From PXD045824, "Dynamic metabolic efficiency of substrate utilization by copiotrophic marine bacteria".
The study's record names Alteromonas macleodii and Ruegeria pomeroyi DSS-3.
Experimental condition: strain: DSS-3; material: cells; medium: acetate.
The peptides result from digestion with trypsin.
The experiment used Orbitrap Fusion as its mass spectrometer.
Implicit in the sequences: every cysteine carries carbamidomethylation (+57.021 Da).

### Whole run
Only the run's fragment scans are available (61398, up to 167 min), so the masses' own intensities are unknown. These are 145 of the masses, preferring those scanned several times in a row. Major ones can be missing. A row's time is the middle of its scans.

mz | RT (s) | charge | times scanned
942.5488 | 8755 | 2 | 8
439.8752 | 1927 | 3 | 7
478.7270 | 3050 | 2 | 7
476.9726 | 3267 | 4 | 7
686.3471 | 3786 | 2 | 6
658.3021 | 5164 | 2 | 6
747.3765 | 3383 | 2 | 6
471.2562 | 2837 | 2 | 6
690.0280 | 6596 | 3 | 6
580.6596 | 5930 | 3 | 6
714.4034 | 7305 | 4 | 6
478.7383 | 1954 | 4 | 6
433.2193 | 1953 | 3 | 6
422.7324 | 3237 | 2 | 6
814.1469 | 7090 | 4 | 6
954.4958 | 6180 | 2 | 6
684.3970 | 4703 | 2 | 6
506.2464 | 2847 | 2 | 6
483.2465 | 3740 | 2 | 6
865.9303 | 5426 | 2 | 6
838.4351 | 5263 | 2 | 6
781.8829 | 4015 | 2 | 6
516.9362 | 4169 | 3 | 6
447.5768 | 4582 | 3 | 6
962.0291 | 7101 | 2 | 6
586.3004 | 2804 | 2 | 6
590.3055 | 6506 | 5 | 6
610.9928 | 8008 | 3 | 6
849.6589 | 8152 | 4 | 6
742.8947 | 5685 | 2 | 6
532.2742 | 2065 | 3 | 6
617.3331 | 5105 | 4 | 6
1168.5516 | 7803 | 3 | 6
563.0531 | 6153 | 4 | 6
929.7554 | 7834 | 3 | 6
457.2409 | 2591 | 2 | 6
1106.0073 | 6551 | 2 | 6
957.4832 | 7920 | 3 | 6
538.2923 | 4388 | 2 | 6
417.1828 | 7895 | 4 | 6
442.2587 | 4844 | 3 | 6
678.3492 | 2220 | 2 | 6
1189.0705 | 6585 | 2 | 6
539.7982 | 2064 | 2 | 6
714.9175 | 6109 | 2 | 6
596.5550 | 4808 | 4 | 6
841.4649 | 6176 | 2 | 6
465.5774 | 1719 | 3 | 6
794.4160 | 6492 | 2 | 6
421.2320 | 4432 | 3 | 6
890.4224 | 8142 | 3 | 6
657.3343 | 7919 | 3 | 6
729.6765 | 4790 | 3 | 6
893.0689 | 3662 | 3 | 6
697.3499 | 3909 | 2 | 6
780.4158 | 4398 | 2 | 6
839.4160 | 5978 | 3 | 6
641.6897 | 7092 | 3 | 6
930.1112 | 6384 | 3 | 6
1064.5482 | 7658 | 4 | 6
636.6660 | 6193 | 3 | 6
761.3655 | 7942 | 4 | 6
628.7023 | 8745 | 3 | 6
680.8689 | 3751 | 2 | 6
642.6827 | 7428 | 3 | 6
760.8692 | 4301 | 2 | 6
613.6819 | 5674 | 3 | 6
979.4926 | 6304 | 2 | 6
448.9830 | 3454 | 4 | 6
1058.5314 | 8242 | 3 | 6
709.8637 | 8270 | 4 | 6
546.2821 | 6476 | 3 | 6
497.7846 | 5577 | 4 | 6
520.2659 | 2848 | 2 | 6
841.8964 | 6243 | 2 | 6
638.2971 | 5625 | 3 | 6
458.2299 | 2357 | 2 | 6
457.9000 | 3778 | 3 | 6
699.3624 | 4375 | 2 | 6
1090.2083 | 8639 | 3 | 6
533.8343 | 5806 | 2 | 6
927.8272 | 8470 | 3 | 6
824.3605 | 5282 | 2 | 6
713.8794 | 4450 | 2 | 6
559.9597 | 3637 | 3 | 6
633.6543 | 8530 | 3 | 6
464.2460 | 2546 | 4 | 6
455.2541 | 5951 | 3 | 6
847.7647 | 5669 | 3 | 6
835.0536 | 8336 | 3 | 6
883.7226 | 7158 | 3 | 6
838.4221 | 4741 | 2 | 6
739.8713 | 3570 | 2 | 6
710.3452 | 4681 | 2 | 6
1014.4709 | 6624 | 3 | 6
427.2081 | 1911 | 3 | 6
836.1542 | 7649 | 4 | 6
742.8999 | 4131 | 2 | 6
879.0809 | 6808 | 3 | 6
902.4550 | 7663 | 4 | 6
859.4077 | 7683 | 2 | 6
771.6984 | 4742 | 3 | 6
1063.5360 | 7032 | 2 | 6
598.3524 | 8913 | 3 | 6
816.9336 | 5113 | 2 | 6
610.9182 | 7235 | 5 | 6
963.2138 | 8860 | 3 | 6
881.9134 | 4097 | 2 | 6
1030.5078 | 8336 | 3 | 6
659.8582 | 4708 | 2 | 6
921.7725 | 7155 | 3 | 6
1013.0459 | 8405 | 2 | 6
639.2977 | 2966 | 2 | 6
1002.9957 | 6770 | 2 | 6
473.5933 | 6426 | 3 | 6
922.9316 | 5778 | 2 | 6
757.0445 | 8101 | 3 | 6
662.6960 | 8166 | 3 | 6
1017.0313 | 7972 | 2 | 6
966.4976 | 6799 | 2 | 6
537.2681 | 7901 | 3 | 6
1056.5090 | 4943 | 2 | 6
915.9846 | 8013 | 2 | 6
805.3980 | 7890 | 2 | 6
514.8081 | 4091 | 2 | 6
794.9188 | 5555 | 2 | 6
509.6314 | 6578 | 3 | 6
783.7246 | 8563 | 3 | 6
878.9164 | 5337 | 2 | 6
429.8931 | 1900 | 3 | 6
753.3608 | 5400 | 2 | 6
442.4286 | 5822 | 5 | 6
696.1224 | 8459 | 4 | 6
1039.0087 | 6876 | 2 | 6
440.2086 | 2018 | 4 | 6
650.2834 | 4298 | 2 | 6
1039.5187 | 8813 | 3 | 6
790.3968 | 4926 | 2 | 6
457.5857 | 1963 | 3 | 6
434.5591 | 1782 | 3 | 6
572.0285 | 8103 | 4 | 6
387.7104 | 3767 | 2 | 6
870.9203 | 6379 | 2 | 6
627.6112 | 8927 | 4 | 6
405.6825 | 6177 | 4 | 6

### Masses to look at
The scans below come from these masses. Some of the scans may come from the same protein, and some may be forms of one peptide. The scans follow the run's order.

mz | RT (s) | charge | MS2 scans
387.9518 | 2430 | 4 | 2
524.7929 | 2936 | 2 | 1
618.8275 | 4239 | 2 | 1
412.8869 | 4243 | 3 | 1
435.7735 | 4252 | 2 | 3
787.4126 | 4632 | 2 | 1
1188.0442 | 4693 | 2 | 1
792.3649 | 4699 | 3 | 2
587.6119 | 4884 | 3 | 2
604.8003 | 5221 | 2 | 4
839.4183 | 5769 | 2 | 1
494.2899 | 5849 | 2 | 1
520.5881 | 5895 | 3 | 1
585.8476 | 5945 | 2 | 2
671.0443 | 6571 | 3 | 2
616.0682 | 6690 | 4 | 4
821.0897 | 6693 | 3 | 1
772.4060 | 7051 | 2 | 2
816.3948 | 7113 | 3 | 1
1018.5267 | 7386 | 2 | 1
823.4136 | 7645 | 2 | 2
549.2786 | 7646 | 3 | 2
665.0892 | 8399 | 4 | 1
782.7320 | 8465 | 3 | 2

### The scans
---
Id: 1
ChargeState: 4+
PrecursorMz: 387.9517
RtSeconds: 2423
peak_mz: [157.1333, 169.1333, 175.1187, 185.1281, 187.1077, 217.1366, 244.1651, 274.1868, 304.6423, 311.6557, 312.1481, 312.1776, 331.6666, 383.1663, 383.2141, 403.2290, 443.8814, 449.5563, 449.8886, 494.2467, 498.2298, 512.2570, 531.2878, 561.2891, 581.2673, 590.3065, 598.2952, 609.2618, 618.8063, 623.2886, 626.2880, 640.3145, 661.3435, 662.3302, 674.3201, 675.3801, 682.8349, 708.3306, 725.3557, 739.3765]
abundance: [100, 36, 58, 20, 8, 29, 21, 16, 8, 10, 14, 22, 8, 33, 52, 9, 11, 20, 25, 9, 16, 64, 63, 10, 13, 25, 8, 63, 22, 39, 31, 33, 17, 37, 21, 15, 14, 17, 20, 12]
Annotated peaks: 175.1187 (y1); 312.1776 (y2); 383.2141 (y3); 512.2570 (y4); 640.3145 (y5); 739.3765 (y6); 561.2891 (y9²⁺); 618.8063 (y10²⁺); 682.8349 (y11²⁺); 185.1281 (b2); 494.2467 (y4-H2O); 623.2886 (y5-NH3); 311.6557 (y5-H2O²⁺); 312.1481 (y5-NH3²⁺); 674.3201 (y11-NH3²⁺); 157.1333 (a2); 498.2298 (int. DRPE)
Rank 1: ALQDRPEVQEAHR
Posterior probability: 99%

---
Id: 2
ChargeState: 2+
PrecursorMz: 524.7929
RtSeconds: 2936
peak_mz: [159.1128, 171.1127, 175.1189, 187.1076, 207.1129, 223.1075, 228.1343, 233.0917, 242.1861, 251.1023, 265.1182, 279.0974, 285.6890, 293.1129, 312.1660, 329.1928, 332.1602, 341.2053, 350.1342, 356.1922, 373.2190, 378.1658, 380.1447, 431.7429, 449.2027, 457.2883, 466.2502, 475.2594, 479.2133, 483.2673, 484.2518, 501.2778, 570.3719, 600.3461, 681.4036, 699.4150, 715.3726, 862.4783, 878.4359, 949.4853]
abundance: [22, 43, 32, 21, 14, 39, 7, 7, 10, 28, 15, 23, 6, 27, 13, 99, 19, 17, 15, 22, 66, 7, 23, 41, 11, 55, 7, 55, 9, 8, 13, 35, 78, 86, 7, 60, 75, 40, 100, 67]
Annotated peaks: 175.1189 (y1); 329.1928 (y3); 457.2883 (y4); 570.3719 (y5); 285.6890 (y5²⁺); 699.4150 (y6); 862.4783 (y7); 431.7429 (y7²⁺); 475.2594 (y8²⁺); 187.1076 (b2); 479.2133 (b4); 312.1660 (y3-NH3); 681.4036 (y6-H2O); 341.2053 (y6-H2O²⁺); 466.2502 (y8-H2O²⁺); 332.1602 (b3-H2O); 159.1128 (a2); 223.1075 (int. SY-CO); 233.0917 (int. SY-H2O); 242.1861 (int. LK); 251.1023 (int. SY); 265.1182 (int. YE-CO); 293.1129 (int. YE); 380.1447 (int. SYE)
Rank 1: VSYELKPGR
Posterior probability: 99%
Likely interfering peptide: VAYDVQPTR/2 at m/z 524.77, with 171.1127 (b2); 373.2190 (y3); 449.2027 (b4); 501.2778 (y4); 600.3461 (y5); 715.3726 (y6); 878.4359 (y7)

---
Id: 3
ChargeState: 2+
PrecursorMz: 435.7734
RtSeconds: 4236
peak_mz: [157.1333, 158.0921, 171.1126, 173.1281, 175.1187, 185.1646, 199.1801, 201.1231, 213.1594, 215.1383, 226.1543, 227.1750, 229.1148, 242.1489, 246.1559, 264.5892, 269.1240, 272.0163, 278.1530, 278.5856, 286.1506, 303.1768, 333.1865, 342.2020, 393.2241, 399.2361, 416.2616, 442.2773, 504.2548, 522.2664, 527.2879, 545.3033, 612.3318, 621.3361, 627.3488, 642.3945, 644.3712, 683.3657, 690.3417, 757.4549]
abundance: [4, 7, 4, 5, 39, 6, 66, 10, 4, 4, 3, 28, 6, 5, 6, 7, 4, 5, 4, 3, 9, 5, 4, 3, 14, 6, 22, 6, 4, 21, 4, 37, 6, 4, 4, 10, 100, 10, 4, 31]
Annotated peaks: 175.1187 (y1); 303.1768 (y2); 416.2616 (y3); 545.3033 (y4); 644.3712 (y5); 757.4549 (y6); 227.1750 (b2); 158.0921 (y1-NH3); 286.1506 (y2-NH3); 399.2361 (y3-NH3); 527.2879 (y4-H2O); 627.3488 (y5-NH3); 199.1801 (a2); 185.1646 (int. LV-CO); 213.1594 (int. LV); 242.1489 (int. LQ); 342.2020 (int. LVE)
Rank 1: ILVELQR
Posterior probability: 99%

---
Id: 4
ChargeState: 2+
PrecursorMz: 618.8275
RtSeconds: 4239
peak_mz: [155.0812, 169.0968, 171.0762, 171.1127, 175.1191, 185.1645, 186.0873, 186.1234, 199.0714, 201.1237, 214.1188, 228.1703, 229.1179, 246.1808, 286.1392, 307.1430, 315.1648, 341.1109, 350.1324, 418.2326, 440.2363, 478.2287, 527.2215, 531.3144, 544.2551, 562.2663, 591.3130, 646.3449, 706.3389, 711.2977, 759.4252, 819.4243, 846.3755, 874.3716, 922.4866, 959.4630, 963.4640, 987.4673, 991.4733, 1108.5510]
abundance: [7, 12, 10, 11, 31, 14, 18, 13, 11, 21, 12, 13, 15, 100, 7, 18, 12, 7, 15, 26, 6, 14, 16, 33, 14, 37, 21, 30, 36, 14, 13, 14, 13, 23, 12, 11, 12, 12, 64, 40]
Annotated peaks: 246.1808 (y2); 418.2326 (y4); 531.3144 (y5); 646.3449 (y6); 759.4252 (y7); 922.4866 (y8); 1108.5510 (y10); 186.1234 (b2); 315.1648 (b3); 478.2287 (b4); 591.3130 (b5); 706.3389 (b6); 819.4243 (b7); 991.4733 (b9); 228.1703 (y2-H2O); 169.0968 (b2-NH3); 171.1127 (int. IG); 201.1237 (int. ID-CO); 229.1179 (int. ID); 286.1392 (int. DIG); 350.1324 (int. GEY)
Rank 1: KGEYIDIGDVK
Posterior probability: 99%

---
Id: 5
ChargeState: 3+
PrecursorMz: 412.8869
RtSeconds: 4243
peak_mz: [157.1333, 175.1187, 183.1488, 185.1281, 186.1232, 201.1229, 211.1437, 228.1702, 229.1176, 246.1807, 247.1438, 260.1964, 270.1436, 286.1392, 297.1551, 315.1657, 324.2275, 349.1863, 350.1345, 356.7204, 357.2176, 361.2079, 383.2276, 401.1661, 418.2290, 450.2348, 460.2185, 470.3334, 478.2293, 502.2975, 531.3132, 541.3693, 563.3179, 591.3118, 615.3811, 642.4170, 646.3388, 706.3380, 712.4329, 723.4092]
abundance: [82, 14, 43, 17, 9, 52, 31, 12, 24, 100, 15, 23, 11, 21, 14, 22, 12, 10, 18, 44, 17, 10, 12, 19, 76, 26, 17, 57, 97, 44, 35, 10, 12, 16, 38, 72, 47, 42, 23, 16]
The same neutral mass as scan 4, in a different charge state and at about the same time. Recurring here: that scan's b3, b4, b5, b6, y2, y4, y5 and y6.
Annotated peaks: 246.1807 (y2); 361.2079 (y3); 418.2290 (y4); 531.3132 (y5); 646.3388 (y6); 186.1232 (b2); 315.1657 (b3); 478.2293 (b4); 591.3118 (b5); 706.3380 (b6); 228.1702 (y2-H2O); 297.1551 (b3-H2O); 460.2185 (b4-H2O); 450.2348 (a4); 563.3179 (a5); 286.1392 (int. DIG); 350.1345 (int. GEY); 401.1661 (int. DIGD)
Rank 1: KGEYIDIGDVK
Posterior probability: 99%
Likely interfering peptide: LPIEVVR/2 at m/z 413.26, with 175.1187 (y1); 211.1437 (b2); 324.2275 (b3); 502.2975 (y4); 615.3811 (y5); 712.4329 (y6)

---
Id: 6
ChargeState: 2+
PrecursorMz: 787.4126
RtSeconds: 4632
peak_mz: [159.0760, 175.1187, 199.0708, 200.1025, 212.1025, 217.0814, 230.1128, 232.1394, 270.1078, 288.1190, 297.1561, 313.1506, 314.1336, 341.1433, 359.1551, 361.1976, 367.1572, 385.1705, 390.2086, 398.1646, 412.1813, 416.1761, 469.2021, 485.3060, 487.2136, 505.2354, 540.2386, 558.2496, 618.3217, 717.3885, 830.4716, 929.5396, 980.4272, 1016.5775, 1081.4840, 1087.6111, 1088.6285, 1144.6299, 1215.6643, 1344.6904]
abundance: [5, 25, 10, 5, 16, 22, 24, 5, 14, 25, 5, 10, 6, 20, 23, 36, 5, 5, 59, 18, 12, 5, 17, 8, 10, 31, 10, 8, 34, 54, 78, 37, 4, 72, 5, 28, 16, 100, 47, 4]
Annotated peaks: 175.1187 (y1); 232.1394 (y2); 390.2086 (y4); 505.2354 (y5); 618.3217 (y6); 717.3885 (y7); 830.4716 (y8); 929.5396 (y9); 1016.5775 (y10); 1087.6111 (y11); 1144.6299 (y12); 1215.6643 (y13); 230.1128 (b3); 359.1551 (b4); 487.2136 (b6); 558.2496 (b7); 212.1025 (b3-H2O); 341.1433 (b4-H2O); 412.1813 (b5-H2O); 469.2021 (b6-H2O); 540.2386 (b7-H2O); 159.0760 (int. AS); 199.0708 (int. SE-H2O); 200.1025 (int. AGA); 217.0814 (int. SE); 270.1078 (int. ASE-H2O); 288.1190 (int. ASE)
Rank 1: AASEAGASVIVIDSAGR
Posterior probability: 99%

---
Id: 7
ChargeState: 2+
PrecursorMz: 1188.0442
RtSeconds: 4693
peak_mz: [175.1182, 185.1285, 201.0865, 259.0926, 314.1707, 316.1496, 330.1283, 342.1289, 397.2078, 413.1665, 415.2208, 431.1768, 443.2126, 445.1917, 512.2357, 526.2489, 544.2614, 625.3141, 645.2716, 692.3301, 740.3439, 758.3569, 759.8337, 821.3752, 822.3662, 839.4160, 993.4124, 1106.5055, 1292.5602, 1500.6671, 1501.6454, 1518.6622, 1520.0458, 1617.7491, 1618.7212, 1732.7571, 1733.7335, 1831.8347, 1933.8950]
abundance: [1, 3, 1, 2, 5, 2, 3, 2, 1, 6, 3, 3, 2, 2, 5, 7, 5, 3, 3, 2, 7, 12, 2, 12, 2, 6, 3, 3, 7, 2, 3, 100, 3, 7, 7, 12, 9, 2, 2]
Annotated peaks: 175.1182 (y1); 692.3301 (y8); 821.3752 (y9); 993.4124 (y11); 1106.5055 (y12); 1292.5602 (y14); 1518.6622 (y16); 759.8337 (y16²⁺); 1617.7491 (y17); 1732.7571 (y18); 1831.8347 (y19); 185.1285 (b2); 314.1707 (b3); 443.2126 (b4); 544.2614 (b5); 758.3569 (b7); 1500.6671 (y16-H2O); 1501.6454 (y16-NH3); 526.2489 (b5-H2O); 625.3141 (b6-H2O); 740.3439 (b7-H2O); 839.4160 (b8-H2O); 415.2208 (a4); 201.0865 (int. AE); 259.0926 (int. EE); 316.1496 (int. TVD); 330.1283 (int. AEE); 413.1665 (int. PEGE); 431.1768 (int. AEET); 445.1917 (int. ETVD)
Rank 1: IAEETVDVPEGELGDEGGGTSASR
Posterior probability: 99%

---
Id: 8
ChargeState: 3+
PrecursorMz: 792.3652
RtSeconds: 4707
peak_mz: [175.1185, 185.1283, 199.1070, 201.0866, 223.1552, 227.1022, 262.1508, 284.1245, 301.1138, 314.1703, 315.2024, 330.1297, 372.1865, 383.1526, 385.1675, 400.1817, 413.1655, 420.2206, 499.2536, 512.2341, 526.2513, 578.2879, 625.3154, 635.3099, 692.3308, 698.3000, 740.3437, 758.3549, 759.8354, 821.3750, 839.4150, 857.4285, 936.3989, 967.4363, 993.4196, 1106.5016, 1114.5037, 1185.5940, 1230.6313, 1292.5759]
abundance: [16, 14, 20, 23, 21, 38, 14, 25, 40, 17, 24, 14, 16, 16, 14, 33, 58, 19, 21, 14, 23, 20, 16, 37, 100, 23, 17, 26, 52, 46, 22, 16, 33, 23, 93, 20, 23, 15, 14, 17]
Same neutral mass as scan 7, in a different charge state and at about the same time. Shared peaks include that scan's b7, y1, y8, y9, y11, y12, y14 and y16²⁺.
Annotated peaks: 175.1185 (y1); 262.1508 (y2); 420.2206 (y4); 578.2879 (y6); 635.3099 (y7); 692.3308 (y8); 821.3750 (y9); 936.3989 (y10); 993.4196 (y11); 1106.5016 (y12); 1292.5759 (y14); 759.8354 (y16²⁺); 185.1283 (b2); 314.1703 (b3); 758.3549 (b7); 857.4285 (b8); 526.2513 (b5-H2O); 625.3154 (b6-H2O); 740.3437 (b7-H2O); 839.4150 (b8-H2O); 199.1070 (int. PE-CO); 201.0866 (int. AE); 227.1022 (int. PE); 284.1245 (int. PEG); 301.1138 (int. EGGG); 330.1297 (int. AEE); 413.1655 (int. PEGE)
Rank 1: IAEETVDVPEGELGDEGGGTSASR
Posterior probability: 99%

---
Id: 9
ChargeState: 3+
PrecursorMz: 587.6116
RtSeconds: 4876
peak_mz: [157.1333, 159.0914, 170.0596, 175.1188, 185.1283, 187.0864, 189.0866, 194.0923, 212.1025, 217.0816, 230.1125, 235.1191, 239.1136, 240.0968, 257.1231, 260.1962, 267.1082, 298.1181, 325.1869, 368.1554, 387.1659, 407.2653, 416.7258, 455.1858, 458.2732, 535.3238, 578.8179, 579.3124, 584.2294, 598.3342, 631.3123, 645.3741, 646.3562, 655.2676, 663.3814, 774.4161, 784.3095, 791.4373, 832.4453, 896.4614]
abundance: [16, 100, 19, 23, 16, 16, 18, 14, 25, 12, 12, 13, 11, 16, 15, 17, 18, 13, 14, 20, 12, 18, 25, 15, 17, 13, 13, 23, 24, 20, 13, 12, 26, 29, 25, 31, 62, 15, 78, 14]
Annotated peaks: 260.1962 (y2); 407.2653 (y3); 535.3238 (y4); 663.3814 (y5); 791.4373 (y6); 189.0866 (b2); 455.1858 (b4); 584.2294 (b5); 655.2676 (b6); 784.3095 (b7); 646.3562 (y5-NH3); 774.4161 (y6-NH3); 217.0816 (int. SE); 239.1136 (int. EH-CO); 257.1231 (int. QQ); 267.1082 (int. EH); 387.1659 (int. AEW); 159.0914 (Imm-W)
Rank 1: TSEHEAEWQQQFLK
Posterior probability: 99%

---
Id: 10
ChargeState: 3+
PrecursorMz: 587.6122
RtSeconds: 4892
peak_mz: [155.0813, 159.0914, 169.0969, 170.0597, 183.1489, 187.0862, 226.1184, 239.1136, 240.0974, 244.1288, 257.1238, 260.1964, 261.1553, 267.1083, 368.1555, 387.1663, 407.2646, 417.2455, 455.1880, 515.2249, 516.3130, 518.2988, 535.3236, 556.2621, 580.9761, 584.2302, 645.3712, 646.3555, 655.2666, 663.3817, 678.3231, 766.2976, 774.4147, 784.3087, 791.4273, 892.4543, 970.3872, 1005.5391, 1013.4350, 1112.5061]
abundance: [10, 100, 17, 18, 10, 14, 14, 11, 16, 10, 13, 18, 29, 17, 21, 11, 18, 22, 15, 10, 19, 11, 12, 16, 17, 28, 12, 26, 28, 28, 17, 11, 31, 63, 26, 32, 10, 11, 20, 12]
Same precursor as scan 9 and at about the same time. The peaks in common include scan 9's b4, b5, b6, b7, y2, y3, y4 and y5.
Annotated peaks: 260.1964 (y2); 407.2646 (y3); 535.3236 (y4); 663.3817 (y5); 455.1880 (b4); 584.2302 (b5); 655.2666 (b6); 784.3087 (b7); 970.3872 (b8); 518.2988 (y4-NH3); 646.3555 (y5-NH3); 774.4147 (y6-NH3); 766.2976 (b7-H2O); 239.1136 (int. EH-CO); 257.1238 (int. QQ); 267.1083 (int. EH); 387.1663 (int. AEW); 515.2249 (int. AEWQ); 159.0914 (Imm-W)
Rank 1: TSEHEAEWQQQFLK
Posterior probability: 99%

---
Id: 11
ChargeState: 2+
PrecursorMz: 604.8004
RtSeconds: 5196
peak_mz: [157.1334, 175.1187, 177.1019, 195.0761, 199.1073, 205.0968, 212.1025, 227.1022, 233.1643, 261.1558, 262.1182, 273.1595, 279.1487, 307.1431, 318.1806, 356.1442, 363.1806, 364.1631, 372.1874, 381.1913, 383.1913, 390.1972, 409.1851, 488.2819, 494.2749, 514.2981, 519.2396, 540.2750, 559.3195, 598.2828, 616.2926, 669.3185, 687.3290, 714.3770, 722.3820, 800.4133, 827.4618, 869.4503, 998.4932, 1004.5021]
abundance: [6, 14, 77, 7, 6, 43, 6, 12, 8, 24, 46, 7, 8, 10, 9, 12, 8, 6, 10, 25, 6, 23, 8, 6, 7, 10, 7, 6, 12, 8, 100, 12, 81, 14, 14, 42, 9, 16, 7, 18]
Annotated peaks: 261.1558 (y3); 390.1972 (y4); 519.2396 (y5); 616.2926 (y6); 687.3290 (y7); 800.4133 (y8); 1004.5021 (y10); 205.0968 (b2); 262.1182 (b3); 409.1851 (b4); 372.1874 (y4-H2O); 598.2828 (y6-H2O); 669.3185 (y7-H2O); 177.1019 (a2); 381.1913 (a4); 199.1073 (int. PE-CO); 227.1022 (int. PE); 318.1806 (int. GFI); 356.1442 (int. PEE)
Rank 1: GFGFIAPEEGGK
Posterior probability: 99%
Likely interfering peptide: NPEFYAALER/2 at m/z 605.30, with 175.1187 (y1); 212.1025 (b2); 488.2819 (y4); 559.3195 (y5); 722.3820 (y6); 869.4503 (y7); 998.4932 (y8)

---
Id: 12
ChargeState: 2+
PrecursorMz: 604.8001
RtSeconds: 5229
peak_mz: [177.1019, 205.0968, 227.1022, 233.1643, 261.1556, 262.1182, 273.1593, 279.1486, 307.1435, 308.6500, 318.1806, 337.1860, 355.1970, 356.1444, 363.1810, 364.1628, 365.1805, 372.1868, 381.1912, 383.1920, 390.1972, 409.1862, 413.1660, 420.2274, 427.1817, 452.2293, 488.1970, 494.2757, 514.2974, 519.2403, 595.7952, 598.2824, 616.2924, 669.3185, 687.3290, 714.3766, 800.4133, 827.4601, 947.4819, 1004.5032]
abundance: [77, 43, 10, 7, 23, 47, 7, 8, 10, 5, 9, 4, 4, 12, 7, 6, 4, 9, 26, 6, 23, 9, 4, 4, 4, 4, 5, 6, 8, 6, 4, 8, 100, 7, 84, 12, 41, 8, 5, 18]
Same precursor as scan 11. Recurring here: that scan's b4, y3, y4, y5, y6, y7, y8 and y10.
Annotated peaks: 261.1556 (y3); 390.1972 (y4); 519.2403 (y5); 616.2924 (y6); 308.6500 (y6²⁺); 687.3290 (y7); 800.4133 (y8); 947.4819 (y9); 1004.5032 (y10); 205.0968 (b2); 262.1182 (b3); 409.1862 (b4); 372.1868 (y4-H2O); 598.2824 (y6-H2O); 669.3185 (y7-H2O); 177.1019 (a2); 381.1912 (a4); 595.7952 (precursor-H2O²⁺); 227.1022 (int. PE); 318.1806 (int. GFI); 356.1444 (int. PEE); 413.1660 (int. PEEG); 427.1817 (int. APEE)
Rank 1: GFGFIAPEEGGK
Posterior probability: 99%

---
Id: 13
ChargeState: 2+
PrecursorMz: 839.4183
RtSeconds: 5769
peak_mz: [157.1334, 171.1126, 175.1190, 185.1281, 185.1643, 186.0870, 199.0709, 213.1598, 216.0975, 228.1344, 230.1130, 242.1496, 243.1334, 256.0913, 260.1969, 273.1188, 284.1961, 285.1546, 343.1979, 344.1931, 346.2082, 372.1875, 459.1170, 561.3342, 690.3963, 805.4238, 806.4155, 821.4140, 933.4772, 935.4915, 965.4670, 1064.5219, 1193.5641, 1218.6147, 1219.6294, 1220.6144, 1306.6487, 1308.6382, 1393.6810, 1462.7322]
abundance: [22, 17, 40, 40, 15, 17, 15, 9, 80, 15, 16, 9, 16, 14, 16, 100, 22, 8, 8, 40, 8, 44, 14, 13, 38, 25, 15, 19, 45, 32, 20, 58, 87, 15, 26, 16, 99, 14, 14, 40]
Annotated peaks: 175.1190 (y1); 690.3963 (y6); 805.4238 (y7); 933.4772 (y8); 1064.5219 (y9); 1193.5641 (y10); 1306.6487 (y11); 1462.7322 (y13); 216.0975 (b2); 273.1188 (b3); 372.1875 (b4); 199.0709 (b2-NH3); 256.0913 (b3-NH3); 344.1931 (a4); 185.1643 (int. VI-CO); 186.0870 (int. QG); 213.1598 (int. VI); 243.1334 (int. IE); 285.1546 (int. QGV)
Rank 1: SQGVIEMQDSAMIIR
Posterior probability: 99%

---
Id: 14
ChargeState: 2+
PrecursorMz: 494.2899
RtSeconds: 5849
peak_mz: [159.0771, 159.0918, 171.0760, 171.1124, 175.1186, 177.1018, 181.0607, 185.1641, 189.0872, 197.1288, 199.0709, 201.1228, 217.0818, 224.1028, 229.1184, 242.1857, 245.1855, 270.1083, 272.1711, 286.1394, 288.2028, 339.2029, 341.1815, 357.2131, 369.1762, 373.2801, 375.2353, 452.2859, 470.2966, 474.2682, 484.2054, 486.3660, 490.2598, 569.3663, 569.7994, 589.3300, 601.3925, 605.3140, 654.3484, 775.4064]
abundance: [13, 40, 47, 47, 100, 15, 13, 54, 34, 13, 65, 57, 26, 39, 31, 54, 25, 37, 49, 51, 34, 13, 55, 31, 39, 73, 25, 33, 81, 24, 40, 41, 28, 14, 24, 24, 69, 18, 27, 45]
Annotated peaks: 245.1855 (y2); 373.2801 (y3); 486.3660 (y4); 601.3925 (y5); 217.0818 (b2); 199.0709 (b2-H2O); 270.1083 (b3-H2O); 369.1762 (b4-H2O); 484.2054 (b5-H2O); 189.0872 (a2); 286.1394 (int. AVD); 357.2131 (int. DLK); 470.2966 (int. DLKL)
Rank 1: ESAVDLKLL
Posterior probability: 99%

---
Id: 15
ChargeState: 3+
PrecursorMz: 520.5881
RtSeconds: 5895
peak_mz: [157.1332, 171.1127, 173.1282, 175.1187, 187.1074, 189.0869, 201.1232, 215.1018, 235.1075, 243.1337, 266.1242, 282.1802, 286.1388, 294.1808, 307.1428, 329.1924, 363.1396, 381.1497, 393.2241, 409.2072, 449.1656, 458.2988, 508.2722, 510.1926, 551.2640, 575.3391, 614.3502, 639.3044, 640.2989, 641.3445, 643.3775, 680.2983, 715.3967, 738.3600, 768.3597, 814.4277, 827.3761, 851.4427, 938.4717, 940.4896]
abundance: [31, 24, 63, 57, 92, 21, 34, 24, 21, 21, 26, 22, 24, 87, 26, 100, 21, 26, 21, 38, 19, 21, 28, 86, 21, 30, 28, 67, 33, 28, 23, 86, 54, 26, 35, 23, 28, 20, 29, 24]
Annotated peaks: -
Rank 1: no peptide assigned
Seems to contain ions of: HQDEIGLEMVDFK/3 at m/z 520.92, with 266.1242 (b2); 294.1808 (y2); 381.1497 (b3); 409.2072 (y3); 510.1926 (b4); 680.2983 (b6); 768.3597 (y6); 938.4717 (y8)

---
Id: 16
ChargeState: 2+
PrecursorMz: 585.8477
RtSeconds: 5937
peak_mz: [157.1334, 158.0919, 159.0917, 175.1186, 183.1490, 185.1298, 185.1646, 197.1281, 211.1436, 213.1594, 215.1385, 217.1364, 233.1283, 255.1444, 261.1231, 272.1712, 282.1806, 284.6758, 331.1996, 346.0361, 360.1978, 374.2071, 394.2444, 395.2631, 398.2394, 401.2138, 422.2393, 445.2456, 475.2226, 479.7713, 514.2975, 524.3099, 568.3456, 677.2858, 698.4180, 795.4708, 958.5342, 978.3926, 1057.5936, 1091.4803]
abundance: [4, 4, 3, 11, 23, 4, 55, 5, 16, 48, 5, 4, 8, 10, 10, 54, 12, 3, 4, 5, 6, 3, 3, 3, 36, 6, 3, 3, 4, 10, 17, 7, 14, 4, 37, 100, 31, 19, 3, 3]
Annotated peaks: 175.1186 (y1); 272.1712 (y2); 401.2138 (y3); 514.2975 (y4); 698.4180 (y6); 795.4708 (y7); 398.2394 (y7²⁺); 958.5342 (y8); 479.7713 (y8²⁺); 1057.5936 (y9); 213.1594 (b2); 158.0919 (y1-NH3); 255.1444 (y2-NH3); 568.3456 (b5-H2O); 185.1646 (a2); 157.1334 (int. LA-CO); 183.1490 (int. PL-CO); 185.1298 (int. LA); 211.1436 (int. PL); 233.1283 (int. YP-CO); 261.1231 (int. YP); 282.1806 (int. PLA); 374.2071 (int. YPL); 395.2631 (int. PLAL); 445.2456 (int. YPLA); 524.3099 (int. PLALE)
Rank 1: LVYPLALEPR
Posterior probability: 99%

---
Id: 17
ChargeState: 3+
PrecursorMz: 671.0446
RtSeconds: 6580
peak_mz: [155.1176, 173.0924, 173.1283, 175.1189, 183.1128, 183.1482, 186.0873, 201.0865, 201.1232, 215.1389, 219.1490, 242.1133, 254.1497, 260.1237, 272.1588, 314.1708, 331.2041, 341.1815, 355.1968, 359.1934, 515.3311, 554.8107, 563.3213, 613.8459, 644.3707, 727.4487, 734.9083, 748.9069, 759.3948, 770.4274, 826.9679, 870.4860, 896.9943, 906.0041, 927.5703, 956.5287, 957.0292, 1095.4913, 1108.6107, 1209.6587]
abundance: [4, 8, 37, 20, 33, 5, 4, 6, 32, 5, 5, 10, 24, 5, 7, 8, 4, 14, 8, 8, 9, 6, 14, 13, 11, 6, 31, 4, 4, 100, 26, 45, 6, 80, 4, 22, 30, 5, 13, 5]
Annotated peaks: 175.1189 (y1); 515.3311 (y5); 644.3707 (y6); 759.3948 (y7); 563.3213 (y10²⁺); 613.8459 (y11²⁺); 734.9083 (y13²⁺); 770.4274 (y14²⁺); 826.9679 (y15²⁺); 870.4860 (y16²⁺); 906.0041 (y17²⁺); 956.5287 (y18²⁺); 201.1232 (b2); 272.1588 (b3); 359.1934 (b4); 748.9069 (b14²⁺); 1108.6107 (y10-NH3); 554.8107 (y10-NH3²⁺); 1209.6587 (y11-NH3); 896.9943 (y17-H2O²⁺); 183.1128 (b2-H2O); 254.1497 (b3-H2O); 341.1815 (b4-H2O); 173.1283 (a2); 173.0924 (int. TA); 201.0865 (int. AE); 215.1389 (int. LT); 242.1133 (int. TAS-H2O); 260.1237 (int. TAS); 314.1708 (int. IAE); 957.0292 (y18²⁺+i)
Rank 1: VTASIAELTPLRDEIAGVR
Posterior probability: 99%

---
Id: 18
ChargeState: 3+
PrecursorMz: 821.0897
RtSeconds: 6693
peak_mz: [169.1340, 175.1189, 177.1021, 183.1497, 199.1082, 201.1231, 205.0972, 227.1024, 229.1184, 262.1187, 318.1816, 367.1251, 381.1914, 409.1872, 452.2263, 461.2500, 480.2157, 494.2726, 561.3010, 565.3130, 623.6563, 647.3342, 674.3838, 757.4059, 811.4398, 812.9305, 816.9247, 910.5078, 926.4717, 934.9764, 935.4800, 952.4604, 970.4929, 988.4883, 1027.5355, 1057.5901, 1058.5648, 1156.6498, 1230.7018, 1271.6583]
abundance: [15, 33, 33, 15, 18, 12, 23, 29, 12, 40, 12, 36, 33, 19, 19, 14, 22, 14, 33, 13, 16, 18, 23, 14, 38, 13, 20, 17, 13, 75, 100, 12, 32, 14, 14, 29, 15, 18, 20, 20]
Relative to scan 11, the neutral mass is about 1252.66 Da heavier. The peaks in common include scan 11's b2, b3 and b4.
Annotated peaks: 175.1189 (y1); 561.3010 (y5); 674.3838 (y6); 811.4398 (y7); 910.5078 (y8); 1057.5901 (y9); 1156.6498 (y10); 1271.6583 (y11); 757.4059 (y14²⁺); 934.9764 (y17²⁺); 970.4929 (y18²⁺); 205.0972 (b2); 262.1187 (b3); 409.1872 (b4); 812.9305 (y15-H2O²⁺); 926.4717 (y17-NH3²⁺); 177.1021 (a2); 381.1914 (a4); 199.1082 (int. PE-CO); 201.1231 (int. IS); 227.1024 (int. PE); 229.1184 (int. VE); 318.1816 (int. GFI); 935.4800 (y17²⁺+i)
Rank 1: GFGFIAPEEGGKDVFVHISAVER
Posterior probability: 99%

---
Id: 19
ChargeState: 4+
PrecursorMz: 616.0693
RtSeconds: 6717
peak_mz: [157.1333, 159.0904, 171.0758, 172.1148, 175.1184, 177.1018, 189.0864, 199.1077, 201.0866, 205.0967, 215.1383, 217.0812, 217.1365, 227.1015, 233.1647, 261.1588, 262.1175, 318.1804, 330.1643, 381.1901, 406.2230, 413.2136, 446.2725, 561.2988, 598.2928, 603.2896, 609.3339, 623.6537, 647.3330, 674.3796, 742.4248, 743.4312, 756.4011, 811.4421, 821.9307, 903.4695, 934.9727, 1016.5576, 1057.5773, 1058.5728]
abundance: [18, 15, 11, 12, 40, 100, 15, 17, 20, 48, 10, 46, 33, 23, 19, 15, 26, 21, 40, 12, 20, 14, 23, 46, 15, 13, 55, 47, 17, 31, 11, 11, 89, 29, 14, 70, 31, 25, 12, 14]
Same neutral mass as scan 18, at another charge and at about the same time. Shared peaks include scan 18's b2, b3, y1, y5, y6, y7, y9 and y17²⁺.
Annotated peaks: 175.1184 (y1); 561.2988 (y5); 674.3796 (y6); 811.4421 (y7); 406.2230 (y7²⁺); 1057.5773 (y9); 821.9307 (y15²⁺); 934.9727 (y17²⁺); 623.6537 (y17³⁺); 647.3330 (y18³⁺); 205.0967 (b2); 262.1175 (b3); 177.1018 (a2); 199.1077 (int. PE-CO); 227.1015 (int. PE); 233.1647 (int. FI-CO); 261.1588 (int. FI); 318.1804 (int. GFI); 1058.5728 (y9+i)
Rank 1: GFGFIAPEEGGKDVFVHISAVER
Posterior probability: 90%

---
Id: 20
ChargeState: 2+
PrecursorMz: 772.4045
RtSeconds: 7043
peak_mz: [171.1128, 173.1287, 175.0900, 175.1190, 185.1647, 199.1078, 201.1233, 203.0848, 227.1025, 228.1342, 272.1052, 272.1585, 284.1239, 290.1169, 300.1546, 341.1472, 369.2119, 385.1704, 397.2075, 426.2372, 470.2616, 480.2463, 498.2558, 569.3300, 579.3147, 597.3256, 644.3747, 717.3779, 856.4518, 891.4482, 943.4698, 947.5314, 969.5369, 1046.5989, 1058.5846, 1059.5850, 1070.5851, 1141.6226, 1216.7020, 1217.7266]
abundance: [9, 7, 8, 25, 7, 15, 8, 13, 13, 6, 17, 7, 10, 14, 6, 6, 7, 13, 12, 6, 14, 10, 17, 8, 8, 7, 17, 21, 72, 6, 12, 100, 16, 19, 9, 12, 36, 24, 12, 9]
Annotated peaks: 175.1190 (y1); 644.3747 (y5); 856.4518 (y7); 969.5369 (y8); 1070.5851 (y9); 1141.6226 (y10); 203.0848 (b2); 290.1169 (b3); 272.1052 (b3-H2O); 175.0900 (a2); 272.1585 (int. ASL); 341.1472 (int. PDQ); 470.2616 (int. DQLL)
Rank 1: MASLATLPDQLLDR
Posterior probability: 90%

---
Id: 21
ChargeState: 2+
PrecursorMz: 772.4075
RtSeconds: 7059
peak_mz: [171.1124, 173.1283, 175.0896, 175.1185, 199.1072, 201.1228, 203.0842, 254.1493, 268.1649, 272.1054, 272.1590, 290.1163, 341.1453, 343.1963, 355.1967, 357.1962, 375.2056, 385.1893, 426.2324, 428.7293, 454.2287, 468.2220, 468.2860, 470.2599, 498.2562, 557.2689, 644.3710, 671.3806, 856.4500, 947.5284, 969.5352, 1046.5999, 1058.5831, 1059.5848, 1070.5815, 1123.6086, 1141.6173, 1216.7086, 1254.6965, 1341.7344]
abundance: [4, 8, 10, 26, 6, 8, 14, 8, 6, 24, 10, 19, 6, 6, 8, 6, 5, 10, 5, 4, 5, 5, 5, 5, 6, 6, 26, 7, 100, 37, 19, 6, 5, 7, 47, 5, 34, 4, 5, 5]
Same precursor as scan 20 and at about the same time. Shared peaks include scan 20's b2, b3, y1, y5, y7, y8, y9 and y10.
Annotated peaks: 175.1185 (y1); 644.3710 (y5); 856.4500 (y7); 428.7293 (y7²⁺); 969.5352 (y8); 1070.5815 (y9); 1141.6173 (y10); 1341.7344 (y12); 203.0842 (b2); 290.1163 (b3); 1123.6086 (y10-H2O); 272.1054 (b3-H2O); 385.1893 (b4-H2O); 557.2689 (b6-H2O); 175.0896 (a2); 173.1283 (int. SL-CO); 201.1228 (int. SL); 254.1493 (int. ASL-H2O); 272.1590 (int. ASL); 341.1453 (int. PDQ); 343.1963 (int. ASLA); 454.2287 (int. LPDQ); 470.2599 (int. DQLL)
Rank 1: MASLATLPDQLLDR
Posterior probability: 99%

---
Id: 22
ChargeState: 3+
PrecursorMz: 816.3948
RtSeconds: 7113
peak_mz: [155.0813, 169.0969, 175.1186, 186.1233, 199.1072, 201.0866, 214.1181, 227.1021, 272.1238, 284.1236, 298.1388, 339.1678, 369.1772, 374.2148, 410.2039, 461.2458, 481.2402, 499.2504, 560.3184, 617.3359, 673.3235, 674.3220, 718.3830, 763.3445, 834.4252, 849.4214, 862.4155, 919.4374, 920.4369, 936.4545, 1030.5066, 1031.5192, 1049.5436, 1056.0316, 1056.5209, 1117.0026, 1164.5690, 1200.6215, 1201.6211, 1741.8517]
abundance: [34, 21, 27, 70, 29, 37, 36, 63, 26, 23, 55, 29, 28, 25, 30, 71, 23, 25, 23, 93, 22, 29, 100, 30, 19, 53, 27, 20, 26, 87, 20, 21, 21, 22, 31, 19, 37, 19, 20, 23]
Annotated peaks: 175.1186 (y1); 374.2148 (y3); 461.2458 (y4); 560.3184 (y5); 617.3359 (y6); 718.3830 (y7); 849.4214 (y8); 936.4545 (y9); 1049.5436 (y10); 1164.5690 (y11); 499.2504 (b5); 919.4374 (y9-NH3); 1031.5192 (y10-H2O); 339.1678 (b3-H2O); 410.2039 (b4-H2O); 481.2402 (b5-H2O); 201.0866 (int. AE); 272.1238 (int. AEA)
Rank 1: ELNAALAEAEAAEDLSMTGVSAQR
Posterior probability: 90%

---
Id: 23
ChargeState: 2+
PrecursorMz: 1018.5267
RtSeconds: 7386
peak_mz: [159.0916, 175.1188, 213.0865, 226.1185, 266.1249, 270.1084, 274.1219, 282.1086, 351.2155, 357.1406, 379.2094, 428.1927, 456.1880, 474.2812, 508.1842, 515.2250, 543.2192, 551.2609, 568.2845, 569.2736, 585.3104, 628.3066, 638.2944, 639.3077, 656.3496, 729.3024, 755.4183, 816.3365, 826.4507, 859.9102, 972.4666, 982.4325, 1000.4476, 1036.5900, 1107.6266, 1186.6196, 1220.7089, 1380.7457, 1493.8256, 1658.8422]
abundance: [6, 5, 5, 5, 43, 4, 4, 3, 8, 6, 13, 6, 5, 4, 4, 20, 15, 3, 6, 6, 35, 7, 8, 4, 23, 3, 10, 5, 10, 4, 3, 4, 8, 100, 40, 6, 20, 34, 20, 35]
Annotated peaks: 175.1188 (y1); 585.3104 (y6); 656.3496 (y7); 755.4183 (y8); 826.4507 (y9); 1036.5900 (y11); 1107.6266 (y12); 1220.7089 (y13); 1380.7457 (y14); 1493.8256 (y15); 357.1406 (b4); 543.2192 (b5); 816.3365 (b7); 1000.4476 (b9); 568.2845 (y6-NH3); 282.1086 (b3-H2O); 638.2944 (b6-H2O); 1658.8422 (b17-H2O); 515.2250 (a5); 972.4666 (a9); 213.0865 (int. PD); 226.1185 (int. APG); 270.1084 (int. PDG); 274.1219 (int. LC); 456.1880 (int. PDGW); 569.2736 (int. PDGWL); 729.3024 (int. PDGWLC); 159.0916 (Imm-W)
Rank 1: SPDGWLCLAPLAVAPGAQGR
Posterior probability: 99%
Likely interfering peptide: AGHIPMLMPTLQSADLWR/2 at m/z 1019.03, with 266.1249 (b3); 379.2094 (b4); 474.2812 (y3); 1186.6196 (y10)

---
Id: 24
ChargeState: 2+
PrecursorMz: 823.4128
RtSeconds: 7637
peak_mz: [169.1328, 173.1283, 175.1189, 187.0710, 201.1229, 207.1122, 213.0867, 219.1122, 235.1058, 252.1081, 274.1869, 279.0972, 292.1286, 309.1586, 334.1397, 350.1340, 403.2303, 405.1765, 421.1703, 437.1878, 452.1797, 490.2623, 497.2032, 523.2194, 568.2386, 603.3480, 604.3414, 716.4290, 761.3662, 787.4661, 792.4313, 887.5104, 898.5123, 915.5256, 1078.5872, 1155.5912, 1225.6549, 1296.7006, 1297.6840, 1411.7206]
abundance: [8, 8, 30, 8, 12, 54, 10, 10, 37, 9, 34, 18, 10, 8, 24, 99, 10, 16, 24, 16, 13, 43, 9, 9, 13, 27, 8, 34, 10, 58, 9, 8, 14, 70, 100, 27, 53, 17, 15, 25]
Annotated peaks: 175.1189 (y1); 274.1869 (y2); 403.2303 (y3); 490.2623 (y4); 603.3480 (y5); 716.4290 (y6); 787.4661 (y7); 915.5256 (y8); 1078.5872 (y9); 1225.6549 (y10); 1296.7006 (y11); 1411.7206 (y12); 235.1058 (b2); 350.1340 (b3); 421.1703 (b4); 568.2386 (b5); 207.1122 (a2); 173.1283 (int. IS-CO); 187.0710 (int. DA); 201.1229 (int. IS); 219.1122 (int. AF); 279.0972 (int. YD); 292.1286 (int. YQ); 334.1397 (int. DAF); 497.2032 (int. YDAF)
Rank 1: AYDAFYQALISEVR
Posterior probability: 99%

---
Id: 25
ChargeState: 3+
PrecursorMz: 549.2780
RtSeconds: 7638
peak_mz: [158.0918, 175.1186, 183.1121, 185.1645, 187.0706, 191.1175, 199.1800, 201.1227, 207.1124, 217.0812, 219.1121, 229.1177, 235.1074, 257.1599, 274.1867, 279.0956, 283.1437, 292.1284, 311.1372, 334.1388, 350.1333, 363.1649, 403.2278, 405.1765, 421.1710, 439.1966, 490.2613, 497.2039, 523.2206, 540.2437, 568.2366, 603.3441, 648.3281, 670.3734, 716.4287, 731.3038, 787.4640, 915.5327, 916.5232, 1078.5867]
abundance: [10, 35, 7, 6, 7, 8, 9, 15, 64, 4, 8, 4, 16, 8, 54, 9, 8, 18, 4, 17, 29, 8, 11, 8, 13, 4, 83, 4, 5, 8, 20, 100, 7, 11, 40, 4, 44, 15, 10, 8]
Same neutral mass as scan 24, in a different charge state and at about the same time. The peaks in common include scan 24's y1, y2, y3, y4, y5, y6, y7 and y9.
Annotated peaks: 175.1186 (y1); 274.1867 (y2); 403.2278 (y3); 490.2613 (y4); 603.3441 (y5); 716.4287 (y6); 787.4640 (y7); 1078.5867 (y9); 235.1074 (b2); 350.1333 (b3); 421.1710 (b4); 568.2366 (b5); 731.3038 (b6); 158.0918 (y1-NH3); 257.1599 (y2-NH3); 207.1124 (a2); 540.2437 (a5); 183.1121 (int. IS-H2O); 187.0706 (int. DA); 191.1175 (int. AF-CO); 201.1227 (int. IS); 217.0812 (int. SE); 219.1121 (int. AF); 229.1177 (int. EV); 279.0956 (int. YD); 283.1437 (int. FY-CO); 292.1284 (int. YQ); 311.1372 (int. FY); 334.1388 (int. DAF); 363.1649 (int. YQA); 439.1966 (int. FYQ); 497.2039 (int. YDAF)
Rank 1: AYDAFYQALISEVR
Posterior probability: 99%

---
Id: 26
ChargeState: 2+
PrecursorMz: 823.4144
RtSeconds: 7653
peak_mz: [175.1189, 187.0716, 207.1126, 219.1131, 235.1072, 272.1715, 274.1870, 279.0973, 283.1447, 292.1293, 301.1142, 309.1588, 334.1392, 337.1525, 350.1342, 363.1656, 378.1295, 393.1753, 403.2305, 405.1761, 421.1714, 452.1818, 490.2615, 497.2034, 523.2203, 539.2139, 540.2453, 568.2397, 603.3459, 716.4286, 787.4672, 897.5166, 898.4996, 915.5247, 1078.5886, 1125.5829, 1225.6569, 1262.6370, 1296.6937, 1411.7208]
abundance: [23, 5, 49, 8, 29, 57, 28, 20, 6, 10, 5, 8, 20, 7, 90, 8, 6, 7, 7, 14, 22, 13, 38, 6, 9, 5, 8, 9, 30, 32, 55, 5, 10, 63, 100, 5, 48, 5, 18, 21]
The same neutral mass as scan 25, at another charge and at about the same time. Shared peaks include scan 25's y1, y2, y3, y4, y5, y6, y7 and y9.
Annotated peaks: 175.1189 (y1); 274.1870 (y2); 403.2305 (y3); 490.2615 (y4); 603.3459 (y5); 716.4286 (y6); 787.4672 (y7); 915.5247 (y8); 1078.5886 (y9); 1225.6569 (y10); 1296.6937 (y11); 1411.7208 (y12); 235.1072 (b2); 350.1342 (b3); 421.1714 (b4); 568.2397 (b5); 897.5166 (y8-H2O); 898.4996 (y8-NH3); 207.1126 (a2); 393.1753 (a4); 540.2453 (a5); 187.0716 (int. DA); 219.1131 (int. AF); 279.0973 (int. YD); 292.1293 (int. YQ); 334.1392 (int. DAF); 363.1656 (int. YQA); 497.2034 (int. YDAF)
Rank 1: AYDAFYQALISEVR
Posterior probability: 99%

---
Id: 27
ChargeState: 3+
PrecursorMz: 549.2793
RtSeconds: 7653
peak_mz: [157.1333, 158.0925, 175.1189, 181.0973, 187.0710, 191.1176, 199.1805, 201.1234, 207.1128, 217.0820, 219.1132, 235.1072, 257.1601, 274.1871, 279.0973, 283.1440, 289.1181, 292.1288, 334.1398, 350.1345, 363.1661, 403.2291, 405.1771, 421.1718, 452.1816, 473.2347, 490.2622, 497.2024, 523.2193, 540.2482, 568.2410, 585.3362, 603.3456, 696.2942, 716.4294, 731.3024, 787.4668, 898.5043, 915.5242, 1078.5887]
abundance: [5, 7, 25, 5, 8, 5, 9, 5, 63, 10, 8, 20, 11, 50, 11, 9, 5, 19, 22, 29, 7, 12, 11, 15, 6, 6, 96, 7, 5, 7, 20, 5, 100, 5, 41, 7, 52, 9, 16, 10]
Same neutral mass as scan 26, at another charge and at about the same time. The peaks in common include scan 26's y2, y3, y4, y5, y6, y7, y8 and y9.
Annotated peaks: 175.1189 (y1); 274.1871 (y2); 403.2291 (y3); 490.2622 (y4); 603.3456 (y5); 716.4294 (y6); 787.4668 (y7); 915.5242 (y8); 1078.5887 (y9); 235.1072 (b2); 350.1345 (b3); 421.1718 (b4); 568.2410 (b5); 731.3024 (b6); 158.0925 (y1-NH3); 257.1601 (y2-NH3); 473.2347 (y4-NH3); 585.3362 (y5-H2O); 898.5043 (y8-NH3); 207.1128 (a2); 540.2482 (a5); 187.0710 (int. DA); 191.1176 (int. AF-CO); 201.1234 (int. IS); 217.0820 (int. SE); 219.1132 (int. AF); 279.0973 (int. YD); 292.1288 (int. YQ); 334.1398 (int. DAF); 363.1661 (int. YQA); 497.2024 (int. YDAF)
Rank 1: AYDAFYQALISEVR
Posterior probability: 99%

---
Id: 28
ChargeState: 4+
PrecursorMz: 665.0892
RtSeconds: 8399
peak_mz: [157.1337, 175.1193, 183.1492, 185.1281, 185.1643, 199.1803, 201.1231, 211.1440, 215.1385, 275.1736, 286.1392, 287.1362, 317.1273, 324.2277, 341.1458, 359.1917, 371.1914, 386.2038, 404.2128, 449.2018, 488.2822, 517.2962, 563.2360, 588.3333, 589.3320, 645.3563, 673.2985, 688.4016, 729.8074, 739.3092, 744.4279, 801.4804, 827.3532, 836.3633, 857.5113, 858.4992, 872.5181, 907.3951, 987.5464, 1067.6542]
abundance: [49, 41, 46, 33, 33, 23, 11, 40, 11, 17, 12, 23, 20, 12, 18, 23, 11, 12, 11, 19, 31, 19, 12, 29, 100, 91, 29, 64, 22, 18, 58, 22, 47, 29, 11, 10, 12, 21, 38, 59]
Annotated peaks: -
Rank 1: unidentified
Seems to contain ions of: VGCAADVYAVDALVTAIER/3 at m/z 665.01, with 175.1193 (y1); 317.1273 (b3); 488.2822 (y4); 589.3320 (y5); 673.2985 (b7); 688.4016 (y6); 801.4804 (y7); 836.3633 (b8); 872.5181 (y8); 907.3951 (b9); 987.5464 (y9)

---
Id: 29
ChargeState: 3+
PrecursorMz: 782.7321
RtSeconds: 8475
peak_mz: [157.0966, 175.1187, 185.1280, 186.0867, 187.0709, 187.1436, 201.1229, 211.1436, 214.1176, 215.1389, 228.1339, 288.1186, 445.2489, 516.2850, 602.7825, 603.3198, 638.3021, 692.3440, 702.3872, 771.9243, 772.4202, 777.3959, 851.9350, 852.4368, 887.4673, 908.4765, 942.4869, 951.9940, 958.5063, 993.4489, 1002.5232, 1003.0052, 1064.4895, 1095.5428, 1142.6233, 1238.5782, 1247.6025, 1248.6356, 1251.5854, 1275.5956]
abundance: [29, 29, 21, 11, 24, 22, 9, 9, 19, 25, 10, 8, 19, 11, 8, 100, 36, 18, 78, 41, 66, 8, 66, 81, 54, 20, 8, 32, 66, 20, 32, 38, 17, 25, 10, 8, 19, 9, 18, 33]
Annotated peaks: -
Rank 1: no reliable match

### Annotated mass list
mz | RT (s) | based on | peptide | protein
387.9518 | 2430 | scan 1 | ALQDRPEVQEAHR | Transcriptional regulator, AsnC family (Q5LQ65)
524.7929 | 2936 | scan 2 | VSYELKPGR | Cold shock family protein (Q5LWA5)
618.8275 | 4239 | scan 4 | KGEYIDIGDVK | Mechanosensitive ion channel family protein (Q5LVY7)
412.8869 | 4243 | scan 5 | KGEYIDIGDVK | Mechanosensitive ion channel family protein (Q5LVY7)
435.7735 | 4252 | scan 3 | ILVELQR | Transcriptional regulator, AsnC family (Q5LQ65)
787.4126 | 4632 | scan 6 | AASEAGASVIVIDSAGR | Mechanosensitive ion channel family protein (Q5LVY7)
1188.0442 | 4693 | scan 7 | IAEETVDVPEGELGDEGGGTSASR | Mechanosensitive ion channel family protein (Q5LVY7)
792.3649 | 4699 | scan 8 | IAEETVDVPEGELGDEGGGTSASR | Mechanosensitive ion channel family protein (Q5LVY7)
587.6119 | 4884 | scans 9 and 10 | TSEHEAEWQQQFLK | Transcriptional regulator, AsnC family (Q5LQ65)
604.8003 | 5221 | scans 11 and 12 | GFGFIAPEEGGK | Cold shock family protein (Q5LWA5)
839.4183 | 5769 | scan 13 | SQGVIEMQDSAMIIR | Mechanosensitive ion channel family protein (Q5LVY7)
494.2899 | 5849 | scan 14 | ESAVDLKLL | Cold shock family protein (Q5LWA5)
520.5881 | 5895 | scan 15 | unlabelled | -
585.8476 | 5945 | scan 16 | LVYPLALEPR | Acetyltransferase, GNAT family (Q5LV14)
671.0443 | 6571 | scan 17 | VTASIAELTPLRDEIAGVR | Uncharacterized protein (Q5LRA6)
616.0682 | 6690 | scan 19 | GFGFIAPEEGGKDVFVHISAVER | Cold shock family protein (Q5LWA5)
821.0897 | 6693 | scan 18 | GFGFIAPEEGGKDVFVHISAVER | Cold shock family protein (Q5LWA5)
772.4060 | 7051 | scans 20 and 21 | MASLATLPDQLLDR | Uncharacterized protein (Q5LRA6)
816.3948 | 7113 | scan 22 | ELNAALAEAEAAEDLSMTGVSAQR | Mechanosensitive ion channel family protein (Q5LVY7)
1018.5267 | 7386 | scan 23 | SPDGWLCLAPLAVAPGAQGR | Acetyltransferase, GNAT family (Q5LV14)
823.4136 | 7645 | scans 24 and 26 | AYDAFYQALISEVR | Transcriptional regulator, AsnC family (Q5LQ65)
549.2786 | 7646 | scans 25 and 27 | AYDAFYQALISEVR | Transcriptional regulator, AsnC family (Q5LQ65)
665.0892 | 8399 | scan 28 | unlabelled | -
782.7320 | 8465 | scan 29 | unlabelled | -

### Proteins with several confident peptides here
- Scans 1, 3, 9, 10, 24, 25, 26 and 27: 4 peptides of Transcriptional regulator, AsnC family (SPO2631, Q5LQ65). These scans cover residues 12-18, 75-101 and 119-132 of its 153 residues.
- Scans 2, 11, 12, 14, 18 and 19: 4 peptides of Cold shock family protein (SPO0437, Q5LWA5). These scans cover residues 14-36, 48-56 and 60-68 of its 68 residues.
- Scans 4, 5, 6, 7, 8, 13 and 22: 5 peptides of Mechanosensitive ion channel family protein (SPO0557, Q5LVY7). These scans cover residues 85-101, 442-465, 535-558, 629-639 and 722-736 of its 815 residues.
- Scans 16 and 23: 2 peptides of Acetyltransferase, GNAT family (SPO0888, Q5LV14). These scans cover residues 62-81 and 147-156 of its 156 residues.
- Scans 17, 20 and 21: 2 peptides of Uncharacterized protein (SPO2223, Q5LRA6). These scans cover residues 46-64 and 104-117 of its 143 residues.